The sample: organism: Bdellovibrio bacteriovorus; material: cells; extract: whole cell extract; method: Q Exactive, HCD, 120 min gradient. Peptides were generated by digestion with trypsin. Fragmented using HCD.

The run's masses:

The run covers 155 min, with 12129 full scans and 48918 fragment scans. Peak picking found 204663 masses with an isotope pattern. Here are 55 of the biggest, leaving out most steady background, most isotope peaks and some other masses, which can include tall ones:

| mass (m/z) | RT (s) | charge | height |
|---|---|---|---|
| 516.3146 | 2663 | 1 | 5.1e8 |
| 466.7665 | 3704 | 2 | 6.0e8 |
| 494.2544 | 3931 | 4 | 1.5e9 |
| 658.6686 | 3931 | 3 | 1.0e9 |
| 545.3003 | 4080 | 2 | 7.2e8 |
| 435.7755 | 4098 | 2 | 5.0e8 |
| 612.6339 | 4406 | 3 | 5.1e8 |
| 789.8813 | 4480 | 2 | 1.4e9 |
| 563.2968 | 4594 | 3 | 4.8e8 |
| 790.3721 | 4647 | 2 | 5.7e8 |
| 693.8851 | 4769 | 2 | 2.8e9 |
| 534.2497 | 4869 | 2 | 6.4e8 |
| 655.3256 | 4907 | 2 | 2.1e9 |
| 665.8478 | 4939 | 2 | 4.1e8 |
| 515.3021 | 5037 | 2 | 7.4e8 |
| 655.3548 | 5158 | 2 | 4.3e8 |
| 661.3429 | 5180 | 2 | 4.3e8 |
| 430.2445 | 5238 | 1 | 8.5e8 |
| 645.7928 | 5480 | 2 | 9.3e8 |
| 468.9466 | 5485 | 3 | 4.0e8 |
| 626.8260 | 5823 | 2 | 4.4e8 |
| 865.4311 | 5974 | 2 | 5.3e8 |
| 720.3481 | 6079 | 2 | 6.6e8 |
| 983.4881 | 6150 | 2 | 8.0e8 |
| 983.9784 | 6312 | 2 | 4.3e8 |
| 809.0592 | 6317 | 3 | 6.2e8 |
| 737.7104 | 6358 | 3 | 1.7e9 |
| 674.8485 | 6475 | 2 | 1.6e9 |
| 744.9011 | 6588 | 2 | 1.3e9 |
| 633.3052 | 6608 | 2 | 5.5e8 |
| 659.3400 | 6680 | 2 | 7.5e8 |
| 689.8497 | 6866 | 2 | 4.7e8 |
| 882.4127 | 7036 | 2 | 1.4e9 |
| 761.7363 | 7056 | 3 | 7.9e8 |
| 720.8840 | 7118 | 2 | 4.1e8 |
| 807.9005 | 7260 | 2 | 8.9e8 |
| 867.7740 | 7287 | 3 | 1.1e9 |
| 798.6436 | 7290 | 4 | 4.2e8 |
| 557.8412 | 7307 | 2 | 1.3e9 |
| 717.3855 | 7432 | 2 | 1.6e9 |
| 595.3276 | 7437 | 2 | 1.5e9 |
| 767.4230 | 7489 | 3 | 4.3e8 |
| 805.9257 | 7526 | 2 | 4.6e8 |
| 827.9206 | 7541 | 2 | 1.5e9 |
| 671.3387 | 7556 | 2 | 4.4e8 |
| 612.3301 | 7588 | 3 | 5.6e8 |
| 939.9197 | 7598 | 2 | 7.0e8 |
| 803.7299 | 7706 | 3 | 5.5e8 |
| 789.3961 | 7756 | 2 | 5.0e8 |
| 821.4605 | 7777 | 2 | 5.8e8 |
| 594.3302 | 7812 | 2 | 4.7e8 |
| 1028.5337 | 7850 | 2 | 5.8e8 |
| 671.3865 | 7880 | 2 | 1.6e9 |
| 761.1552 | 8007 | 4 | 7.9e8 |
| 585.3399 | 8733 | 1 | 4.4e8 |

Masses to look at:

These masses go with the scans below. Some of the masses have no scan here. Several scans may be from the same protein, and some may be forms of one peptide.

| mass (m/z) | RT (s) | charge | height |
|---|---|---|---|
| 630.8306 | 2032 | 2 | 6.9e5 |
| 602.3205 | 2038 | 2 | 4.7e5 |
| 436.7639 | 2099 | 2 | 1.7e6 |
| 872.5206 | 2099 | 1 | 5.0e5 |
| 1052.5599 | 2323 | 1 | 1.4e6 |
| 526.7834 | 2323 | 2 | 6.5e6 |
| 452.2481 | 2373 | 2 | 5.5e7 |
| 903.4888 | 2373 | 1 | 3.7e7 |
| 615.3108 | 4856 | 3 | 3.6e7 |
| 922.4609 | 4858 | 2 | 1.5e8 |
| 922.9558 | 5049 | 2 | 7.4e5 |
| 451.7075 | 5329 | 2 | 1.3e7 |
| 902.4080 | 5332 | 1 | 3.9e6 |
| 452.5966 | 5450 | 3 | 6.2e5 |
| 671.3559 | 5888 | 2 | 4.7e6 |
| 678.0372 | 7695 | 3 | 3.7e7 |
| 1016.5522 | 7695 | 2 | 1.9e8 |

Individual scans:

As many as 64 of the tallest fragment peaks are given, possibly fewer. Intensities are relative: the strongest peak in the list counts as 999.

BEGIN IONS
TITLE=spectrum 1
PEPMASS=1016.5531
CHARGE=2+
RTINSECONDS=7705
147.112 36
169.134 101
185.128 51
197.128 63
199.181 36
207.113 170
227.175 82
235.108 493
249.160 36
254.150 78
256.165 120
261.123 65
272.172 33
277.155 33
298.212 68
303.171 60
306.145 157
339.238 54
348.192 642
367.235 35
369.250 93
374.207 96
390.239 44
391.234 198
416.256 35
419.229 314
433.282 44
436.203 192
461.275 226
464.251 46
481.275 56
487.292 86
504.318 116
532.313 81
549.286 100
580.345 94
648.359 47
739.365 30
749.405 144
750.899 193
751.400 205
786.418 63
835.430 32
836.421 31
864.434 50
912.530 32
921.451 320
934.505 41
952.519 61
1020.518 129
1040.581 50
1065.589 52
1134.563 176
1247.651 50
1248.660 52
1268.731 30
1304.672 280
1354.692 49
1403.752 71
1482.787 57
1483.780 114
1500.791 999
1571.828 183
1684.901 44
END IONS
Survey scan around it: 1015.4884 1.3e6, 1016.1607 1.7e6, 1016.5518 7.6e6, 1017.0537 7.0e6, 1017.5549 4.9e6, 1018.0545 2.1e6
Labelled peaks: 147.112 = y1 +K | 436.203 = y4 +SSD | 549.286 = y5 +I | 648.359 = y6 +V | 749.405 = y7 +T | 864.434 = y8 +D | 921.451 = y9 +G | 1020.518 = y10 +V | 1134.563 = y11 +N | 1247.651 = y12 +L | 1304.672 = y13 +G | 1500.791 = y15 +PV | 750.899 = y15(2+) | 1571.828 = y16 +A | 786.418 = y16(2+) | 1684.901 = y17 +L | 235.108 = b2 +AY | 348.192 = b3 +I | 461.275 = b4 +L | 532.313 = b5 +A | 1482.787 = y15-H2O | 207.113 = a2 | 433.282 = a4 | 504.318 = a5 | 169.134 = int. PV-CO | 185.128 = int. LA | 197.128 = int. PV | 199.181 = int. IL-CO | 227.175 = int. IL | 249.160 = int. YI-CO | 254.150 = int. PVG | 277.155 = int. YI | 298.212 = int. ILA | 367.235 = int. PVGL | 390.239 = int. YIL | 481.275 = int. PVGLN | 580.345 = int. PVGLNV | 751.400 = y15(2+) 13C | 1248.660 = y12 13C
Match: AYILAPVGLNVGDTVISSDK
Match confidence: 0.50
Other possibilities: AYIIAPVGLNVGDTVLSSDK - 0.50
Leucine and isoleucine cannot be told apart here.
Source protein: Large ribosomal subunit protein uL2 (rplB, Q6MJ17)

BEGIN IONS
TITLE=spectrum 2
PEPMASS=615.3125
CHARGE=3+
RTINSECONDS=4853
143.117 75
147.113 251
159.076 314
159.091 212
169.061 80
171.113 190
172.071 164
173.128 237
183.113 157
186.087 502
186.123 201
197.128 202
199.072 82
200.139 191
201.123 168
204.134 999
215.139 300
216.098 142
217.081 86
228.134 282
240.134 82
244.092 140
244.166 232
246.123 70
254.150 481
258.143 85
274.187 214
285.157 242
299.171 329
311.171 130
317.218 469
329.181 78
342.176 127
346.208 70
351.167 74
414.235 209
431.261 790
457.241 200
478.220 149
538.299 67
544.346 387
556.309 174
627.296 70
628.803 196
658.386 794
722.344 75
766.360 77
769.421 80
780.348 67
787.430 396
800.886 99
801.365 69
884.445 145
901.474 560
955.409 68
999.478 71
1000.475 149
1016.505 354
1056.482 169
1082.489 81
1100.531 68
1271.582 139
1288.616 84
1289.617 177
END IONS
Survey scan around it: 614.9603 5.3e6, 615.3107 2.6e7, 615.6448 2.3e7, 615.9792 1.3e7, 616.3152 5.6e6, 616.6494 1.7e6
Labelled peaks: 147.113 = y1 +K | 204.134 = y2 +G | 317.218 = y3 +L | 431.261 = y4 +N | 544.346 = y5 +I | 658.386 = y6 +N | 787.430 = y7 +E | 901.474 = y8 +N | 1016.505 = y9 +D | 1288.616 = y12 +GNT | 159.076 = b2 +AS | 329.181 = b4 +IG | 457.241 = b5 +Q | 556.309 = b6 +V | 186.123 = y2-H2O | 414.235 = y4-NH3 | 769.421 = y7-H2O | 884.445 = y8-NH3 | 999.478 = y9-NH3 | 1271.582 = y12-NH3 | 254.150 = b3-H2O | 311.171 = b4-H2O | 538.299 = b6-H2O | 244.166 = a3 | 143.117 = int. IG-CO | 171.113 = int. IG | 172.071 = int. GN | 173.128 = int. SI-CO | 183.113 = int. SI-H2O | 186.087 = int. GQ | 199.072 = int. TD-H2O | 200.139 = int. QV-CO | 201.123 = int. SI | 216.098 = int. NT | 217.081 = int. TD | 228.134 = int. QV | 240.134 = int. SIG-H2O | 244.092 = int. NE | 258.143 = int. SIG | 285.157 = int. GQV | 299.171 = int. IGQ | 342.176 = int. NIN
Match: ASIGQVGNTDNENINLGK
Match confidence: 0.99
Source protein: Large ribosomal subunit protein uL2 (rplB, Q6MJ17)

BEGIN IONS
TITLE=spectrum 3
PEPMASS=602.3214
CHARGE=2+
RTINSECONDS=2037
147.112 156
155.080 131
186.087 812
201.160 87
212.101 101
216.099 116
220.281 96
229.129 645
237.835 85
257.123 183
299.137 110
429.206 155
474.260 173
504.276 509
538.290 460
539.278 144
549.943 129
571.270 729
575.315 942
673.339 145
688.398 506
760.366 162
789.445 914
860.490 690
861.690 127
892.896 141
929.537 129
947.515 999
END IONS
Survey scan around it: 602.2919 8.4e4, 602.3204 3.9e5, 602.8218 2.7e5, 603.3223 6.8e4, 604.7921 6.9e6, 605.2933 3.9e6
Labelled peaks: 147.112 = y1 +K | 504.276 = y5 | 575.315 = y6 +A | 688.398 = y7 +L | 789.445 = y8 +T | 860.490 = y9 +A | 947.515 = y10 +S | 474.260 = y10(2+) | 538.290 = y12(2+) +GA | 186.087 = b3 +GAG | 257.123 = b4 +A | 229.129 = a4 | 216.099 = int. GAS
Match: GAGASATLAGKGDK
Match confidence: 0.99
Source protein: Large ribosomal subunit protein uL2 (rplB, Q6MJ17)

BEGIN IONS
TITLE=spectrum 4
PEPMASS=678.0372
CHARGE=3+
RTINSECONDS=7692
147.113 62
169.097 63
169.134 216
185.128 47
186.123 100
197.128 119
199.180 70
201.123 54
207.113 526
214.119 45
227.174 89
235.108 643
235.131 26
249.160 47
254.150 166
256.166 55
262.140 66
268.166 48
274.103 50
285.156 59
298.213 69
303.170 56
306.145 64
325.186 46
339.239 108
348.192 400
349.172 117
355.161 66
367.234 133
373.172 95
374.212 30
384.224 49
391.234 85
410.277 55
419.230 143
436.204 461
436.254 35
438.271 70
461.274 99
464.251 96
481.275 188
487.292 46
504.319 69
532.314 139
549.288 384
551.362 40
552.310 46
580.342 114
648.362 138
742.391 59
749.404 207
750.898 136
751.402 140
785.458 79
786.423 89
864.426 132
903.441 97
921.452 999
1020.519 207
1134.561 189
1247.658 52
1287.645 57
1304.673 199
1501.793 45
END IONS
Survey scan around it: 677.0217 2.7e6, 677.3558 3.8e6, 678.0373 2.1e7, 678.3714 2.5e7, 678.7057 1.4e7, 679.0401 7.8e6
Labelled peaks: 147.113 = y1 +K | 262.140 = y2 +D | 349.172 = y3 +S | 436.204 = y4 +S | 549.288 = y5 +I | 648.362 = y6 +V | 749.404 = y7 +T | 864.426 = y8 +D | 921.452 = y9 +G | 1020.519 = y10 +V | 1134.561 = y11 +N | 1247.658 = y12 +L | 1304.673 = y13 +G | 750.898 = y15(2+) +PV | 786.423 = y16(2+) +A | 235.108 = b2 +AY | 348.192 = b3 +I | 461.274 = b4 +L | 532.314 = b5 +A | 785.458 = b8 +PVG | 903.441 = y9-H2O | 1287.645 = y13-NH3 | 742.391 = y15-NH3(2+) | 207.113 = a2 | 504.319 = a5 | 169.097 = int. AP | 169.134 = int. PV-CO | 185.128 = int. LA | 186.123 = int. NV-CO | 197.128 = int. PV | 199.180 = int. IL-CO | 201.123 = int. TV | 214.119 = int. NV | 227.174 = int. IL | 254.150 = int. PVG | 268.166 = int. APV | 274.103 = int. GDT | 285.156 = int. GLN | 298.213 = int. ILA | 325.186 = int. APVG | 367.234 = int. PVGL | 373.172 = int. VGDT | 384.224 = int. VGLN | 481.275 = int. PVGLN | 580.342 = int. PVGLNV | 751.402 = y15(2+) 13C
Match: AYILAPVGLNVGDTVISSDK
Match confidence: 0.50
Other possibilities: AYIIAPVGLNVGDTVLSSDK - 0.50
Leucine and isoleucine cannot be told apart here.
Source protein: Large ribosomal subunit protein uL2 (rplB, Q6MJ17)

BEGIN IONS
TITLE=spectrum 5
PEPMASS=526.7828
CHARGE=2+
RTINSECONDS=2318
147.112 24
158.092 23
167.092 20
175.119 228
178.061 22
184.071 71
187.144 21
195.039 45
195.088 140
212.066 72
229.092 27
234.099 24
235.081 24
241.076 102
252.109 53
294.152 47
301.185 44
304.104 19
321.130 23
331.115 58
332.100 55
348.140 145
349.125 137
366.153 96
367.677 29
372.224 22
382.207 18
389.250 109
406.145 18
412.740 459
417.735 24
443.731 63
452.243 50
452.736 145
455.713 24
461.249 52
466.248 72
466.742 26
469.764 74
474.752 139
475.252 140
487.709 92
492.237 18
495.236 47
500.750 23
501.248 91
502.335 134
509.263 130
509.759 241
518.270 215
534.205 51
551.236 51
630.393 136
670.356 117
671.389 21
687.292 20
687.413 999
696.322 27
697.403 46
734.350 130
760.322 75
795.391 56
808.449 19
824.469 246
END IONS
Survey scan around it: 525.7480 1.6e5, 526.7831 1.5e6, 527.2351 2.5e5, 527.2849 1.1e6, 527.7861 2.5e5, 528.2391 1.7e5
Labelled peaks: 175.119 = y1 +R | 389.250 = y3 +TI | 502.335 = y4 +I | 630.393 = y5 +Q | 687.413 = y6 +G | 824.469 = y7 +H | 412.740 = y7(2+) | 469.764 = y8(2+) +N | 229.092 = b2 +NN | 366.153 = b3 +H | 551.236 = b5 +GQ | 158.092 = y1-NH3 | 372.224 = y3-NH3 | 461.249 = y8-NH3(2+) | 212.066 = b2-NH3 | 348.140 = b3-H2O | 349.125 = b3-NH3 | 406.145 = b4-NH3 | 534.205 = b5-NH3 | 518.270 = precursor-NH3(2+) | 167.092 = int. HG-CO | 195.088 = int. HG | 252.109 = int. NH
Match: NNHGQITIR
Match confidence: 0.99
Source protein: Large ribosomal subunit protein uL2 (rplB, Q6MJ17)

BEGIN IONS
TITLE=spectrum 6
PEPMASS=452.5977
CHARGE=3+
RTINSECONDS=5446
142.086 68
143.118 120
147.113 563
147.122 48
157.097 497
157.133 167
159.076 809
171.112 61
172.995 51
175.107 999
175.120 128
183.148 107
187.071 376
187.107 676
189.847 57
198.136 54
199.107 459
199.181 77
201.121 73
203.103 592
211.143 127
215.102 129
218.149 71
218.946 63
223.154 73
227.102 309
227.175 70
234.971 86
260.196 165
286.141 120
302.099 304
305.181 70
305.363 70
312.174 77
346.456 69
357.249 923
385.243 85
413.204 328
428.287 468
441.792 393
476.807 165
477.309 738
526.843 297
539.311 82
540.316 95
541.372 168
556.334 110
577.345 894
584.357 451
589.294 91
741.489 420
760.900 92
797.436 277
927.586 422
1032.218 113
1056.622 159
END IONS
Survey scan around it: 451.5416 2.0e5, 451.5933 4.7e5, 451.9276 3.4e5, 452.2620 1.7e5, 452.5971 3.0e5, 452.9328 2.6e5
Labelled peaks: 147.113 = y1 +K | 260.196 = y2 +L | 357.249 = y3 +P | 428.287 = y4 +A | 541.372 = y5 +L | 741.489 = y7 +SL | 927.586 = y8 +K(cm) | 1056.622 = y9 +E | 577.345 = y10(2+) +P | 203.103 = b2 +TT | 175.107 = a2 | 385.243 = int. SLLA | 413.204 = int. PEK(cm)
Match: TTPEK(cm)SLLAPLK
Match confidence: 0.75
Other possibilities: other - 0.25
Source protein: Large ribosomal subunit protein uL2 (rplB, Q6MJ17), if the peptide is right

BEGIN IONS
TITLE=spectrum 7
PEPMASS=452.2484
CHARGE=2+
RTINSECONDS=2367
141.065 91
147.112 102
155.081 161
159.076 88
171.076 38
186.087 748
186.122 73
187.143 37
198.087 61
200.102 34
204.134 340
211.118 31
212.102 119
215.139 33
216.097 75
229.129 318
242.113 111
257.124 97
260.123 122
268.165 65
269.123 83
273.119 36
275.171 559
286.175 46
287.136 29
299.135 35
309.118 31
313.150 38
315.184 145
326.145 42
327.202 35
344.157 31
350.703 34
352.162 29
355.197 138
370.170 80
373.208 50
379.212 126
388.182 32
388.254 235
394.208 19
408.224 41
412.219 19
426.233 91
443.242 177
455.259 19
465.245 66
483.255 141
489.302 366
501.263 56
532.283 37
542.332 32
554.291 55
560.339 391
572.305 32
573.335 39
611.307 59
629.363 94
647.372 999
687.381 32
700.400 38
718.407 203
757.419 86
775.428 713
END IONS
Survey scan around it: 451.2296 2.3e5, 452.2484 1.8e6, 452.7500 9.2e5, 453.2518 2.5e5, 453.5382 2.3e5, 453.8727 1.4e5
Against scan 3, this peptide measures about 300.15 Da lighter. Recurring here: that scan's b3, b4 and y1. Moved by the same mass: scan 3's y5 to 204.134 (y2 here), y6 to 275.171 (y3 here), y7 to 388.254 (y4 here), y8 to 489.302 (y5 here), y9 to 560.339 (y6 here).
Labelled peaks: 147.112 = y1 +K | 204.134 = y2 +G | 275.171 = y3 +A | 388.254 = y4 +L | 489.302 = y5 +T | 560.339 = y6 +A | 647.372 = y7 +S | 718.407 = y8 +A | 775.428 = y9 +G | 186.087 = b3 +GAG | 257.124 = b4 +A | 344.157 = b5 +S | 186.122 = y2-H2O | 542.332 = y6-H2O | 629.363 = y7-H2O | 315.184 = y7-H2O(2+) | 700.400 = y8-H2O | 350.703 = y8-H2O(2+) | 757.419 = y9-H2O | 379.212 = y9-H2O(2+) | 326.145 = b5-H2O | 611.307 = b8-H2O | 229.129 = a4 | 443.242 = precursor-H2O(2+) | 141.065 = int. AS-H2O | 159.076 = int. AS | 187.143 = int. TL-CO | 198.087 = int. GAS-H2O | 200.102 = int. AGA | 215.139 = int. TL | 216.097 = int. GAS | 242.113 = int. SAT-H2O | 260.123 = int. SAT | 268.165 = int. ATL-H2O | 286.175 = int. ATL | 287.136 = int. AGAS | 373.208 = int. SATL
Match: GAGASATLAGK
Match confidence: 0.99
Source protein: Large ribosomal subunit protein uL2 (rplB, Q6MJ17)

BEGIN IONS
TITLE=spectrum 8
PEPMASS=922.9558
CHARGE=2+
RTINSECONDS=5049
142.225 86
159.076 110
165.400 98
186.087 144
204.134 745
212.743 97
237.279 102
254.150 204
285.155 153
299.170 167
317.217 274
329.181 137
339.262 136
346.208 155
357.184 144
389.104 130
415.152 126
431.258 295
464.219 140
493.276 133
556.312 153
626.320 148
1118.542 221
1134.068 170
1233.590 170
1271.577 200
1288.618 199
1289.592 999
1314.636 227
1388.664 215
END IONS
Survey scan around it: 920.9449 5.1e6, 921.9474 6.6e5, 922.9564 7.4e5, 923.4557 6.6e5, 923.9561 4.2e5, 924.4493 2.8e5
Labelled peaks: 204.134 = y2 +GK | 317.217 = y3 +L | 431.258 = y4 +N | 1118.542 = y10 | 1289.592 = y12 +GN | 1388.664 = y13 +V | 159.076 = b2 +AS | 329.181 = b4 +IG | 556.312 = b6 +QV | 1271.577 = y12-H2O | 254.150 = b3-H2O | 186.087 = int. GQ | 285.155 = int. GQV | 299.170 = int. IGQ
Match: ASIGQVGNTDN(deam)ENINLGK
Match confidence: 0.40
Other possibilities: ASIGQVGNTDNEN(deam)INLGK - 0.25; ASIGQVGN(deam)TDNENINLGK - 0.10; ASIGQVGNTDNENIN(deam)LGK - 0.05; other - 0.20
These differ only in where the modification sits.
Source protein: Large ribosomal subunit protein uL2 (rplB, Q6MJ17)

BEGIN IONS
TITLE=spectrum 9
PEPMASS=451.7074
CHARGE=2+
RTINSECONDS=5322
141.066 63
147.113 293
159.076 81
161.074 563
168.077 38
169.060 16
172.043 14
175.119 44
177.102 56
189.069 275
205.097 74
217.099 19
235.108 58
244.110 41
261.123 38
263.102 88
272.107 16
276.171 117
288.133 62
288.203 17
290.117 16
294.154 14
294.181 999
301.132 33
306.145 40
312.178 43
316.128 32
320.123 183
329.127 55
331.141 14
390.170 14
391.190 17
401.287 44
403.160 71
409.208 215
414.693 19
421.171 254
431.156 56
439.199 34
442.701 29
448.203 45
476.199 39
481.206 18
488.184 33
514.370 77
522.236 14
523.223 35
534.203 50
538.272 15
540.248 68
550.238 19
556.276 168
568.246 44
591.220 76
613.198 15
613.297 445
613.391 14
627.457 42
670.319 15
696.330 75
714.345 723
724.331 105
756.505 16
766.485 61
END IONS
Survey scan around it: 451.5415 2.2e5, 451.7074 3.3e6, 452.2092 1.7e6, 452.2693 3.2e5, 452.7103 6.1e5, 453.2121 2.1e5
Labelled peaks: 147.113 = y1 +K | 294.181 = y2 +F | 409.208 = y3 +D | 556.276 = y4 +F | 613.297 = y5 +G | 714.345 = y6 +T | 189.069 = b2 +GM | 290.117 = b3 +T | 276.171 = y2-H2O | 696.330 = y6-H2O | 272.107 = b3-H2O | 329.127 = b4-H2O | 476.199 = b5-H2O | 591.220 = b6-H2O | 161.074 = a2 | 442.701 = precursor-H2O(2+) | 141.066 = int. TG-H2O | 159.076 = int. TG | 177.102 = int. GF-CO | 205.097 = int. GF | 235.108 = int. FD-CO | 263.102 = int. FD | 288.133 = int. TGF-H2O | 306.145 = int. TGF | 320.123 = int. GFD | 421.171 = int. TGFD
Match: GMTGFDFK
Match confidence: 0.99
Source protein: Large ribosomal subunit protein uL2 (rplB, Q6MJ17)

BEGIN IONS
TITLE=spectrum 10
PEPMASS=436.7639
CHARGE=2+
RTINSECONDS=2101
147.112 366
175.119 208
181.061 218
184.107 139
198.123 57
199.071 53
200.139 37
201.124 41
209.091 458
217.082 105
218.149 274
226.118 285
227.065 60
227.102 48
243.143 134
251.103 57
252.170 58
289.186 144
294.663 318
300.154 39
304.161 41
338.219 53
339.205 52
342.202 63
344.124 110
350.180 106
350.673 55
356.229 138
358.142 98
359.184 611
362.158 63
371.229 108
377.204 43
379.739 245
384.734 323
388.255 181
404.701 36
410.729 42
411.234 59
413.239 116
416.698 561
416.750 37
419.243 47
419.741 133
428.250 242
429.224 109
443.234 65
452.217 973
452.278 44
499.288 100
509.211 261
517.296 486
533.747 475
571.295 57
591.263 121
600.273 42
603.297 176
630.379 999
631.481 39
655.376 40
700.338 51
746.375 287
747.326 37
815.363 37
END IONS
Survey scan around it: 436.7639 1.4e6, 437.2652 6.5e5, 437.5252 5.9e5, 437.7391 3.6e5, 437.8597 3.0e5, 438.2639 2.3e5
Labelled peaks: 147.112 = y1 +K | 218.149 = y2 +A | 289.186 = y3 +A | 388.255 = y4 +V | 517.296 = y5 +E | 630.379 = y6 +L | 379.739 = y7(2+) +K | 243.143 = b2 +NK | 356.229 = b3 +L | 655.376 = b6 +EVA | 200.139 = y2-H2O | 201.124 = y2-NH3 | 371.229 = y4-NH3 | 499.288 = y5-H2O | 226.118 = b2-NH3 | 338.219 = b3-H2O | 339.205 = b3-NH3 | 428.250 = precursor-NH3(2+) | 300.154 = int. EVA | 342.202 = int. LEV | 413.239 = int. LEVA
Match: NKLEVAAK
Match confidence: 0.99
Source protein: Large ribosomal subunit protein uL2 (rplB, Q6MJ17)

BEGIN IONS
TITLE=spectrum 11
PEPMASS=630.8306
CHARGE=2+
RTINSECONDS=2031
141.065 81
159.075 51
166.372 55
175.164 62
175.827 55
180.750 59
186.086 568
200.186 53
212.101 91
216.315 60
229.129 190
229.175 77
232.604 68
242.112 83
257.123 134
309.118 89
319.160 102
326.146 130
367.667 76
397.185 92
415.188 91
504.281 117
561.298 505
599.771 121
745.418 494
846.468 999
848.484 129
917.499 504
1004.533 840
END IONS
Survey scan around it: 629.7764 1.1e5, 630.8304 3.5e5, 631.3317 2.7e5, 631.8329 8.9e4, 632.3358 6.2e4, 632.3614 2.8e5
Compared with scan 3, this peptide measures about 57.02 Da heavier. Shared peaks include that scan's b3 and b4. Moved by the same mass: scan 3's y5 to 561.298, y7 to 745.418, y8 to 846.468, y9 to 917.499, y10 to 1004.533.
Labelled peaks: 319.160 = y3 +GDK | 504.281 = y4 +K(cam) | 561.298 = y5 +G | 745.418 = y7 +LA | 846.468 = y8 +T | 917.499 = y9 +A | 1004.533 = y10 +S | 186.086 = b3 +GAG | 257.123 = b4 +A | 415.188 = b6 +SA | 326.146 = b5-H2O | 397.185 = b6-H2O | 229.129 = a4 | 141.065 = int. AS-H2O | 159.075 = int. AS
Match: GAGASATLAGK(cam)GDK
Match confidence: 0.70
Other possibilities: other - 0.30
Source protein: Large ribosomal subunit protein uL2 (rplB, Q6MJ17), if the peptide is right

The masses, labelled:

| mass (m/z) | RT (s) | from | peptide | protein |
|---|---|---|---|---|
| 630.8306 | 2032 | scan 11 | GAGASATLAGK(cam)GDK (uncertain) | rplB, if the peptide is right |
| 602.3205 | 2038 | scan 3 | GAGASATLAGKGDK | rplB |
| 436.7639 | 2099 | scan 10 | NKLEVAAK | rplB |
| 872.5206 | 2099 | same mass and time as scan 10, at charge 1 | NKLEVAAK | rplB |
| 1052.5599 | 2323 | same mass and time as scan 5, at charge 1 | NNHGQITIR | rplB |
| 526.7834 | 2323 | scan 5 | NNHGQITIR | rplB |
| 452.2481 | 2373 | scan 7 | GAGASATLAGK | rplB |
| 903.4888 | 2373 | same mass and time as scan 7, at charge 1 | GAGASATLAGK | rplB |
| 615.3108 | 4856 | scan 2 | ASIGQVGNTDNENINLGK | rplB |
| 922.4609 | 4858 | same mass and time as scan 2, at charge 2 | ASIGQVGNTDNENINLGK | rplB |
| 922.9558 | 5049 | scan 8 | ASIGQVGNTDN(deam)ENINLGK (site uncertain) | rplB |
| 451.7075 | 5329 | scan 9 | GMTGFDFK | rplB |
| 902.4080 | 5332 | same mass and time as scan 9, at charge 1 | GMTGFDFK | rplB |
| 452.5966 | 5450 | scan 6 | TTPEK(cm)SLLAPLK (uncertain) | rplB, if the peptide is right |
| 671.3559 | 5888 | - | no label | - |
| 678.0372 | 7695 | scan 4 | AYILAPVGLNVGDTVISSDK (I or L uncertain) | rplB |
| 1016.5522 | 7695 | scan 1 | AYILAPVGLNVGDTVISSDK (I or L uncertain) | rplB |

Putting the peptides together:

- Scans 1, 2, 3, 4, 5, 7, 8, 9 and 10: 7 peptides of Large ribosomal subunit protein uL2 (rplB, Q6MJ17). These scans cover residues 15-22, 44-52, 70-77, 102-121, 157-170 and 190-207 of its 272 residues. Scans 6 and 11 may belong here too.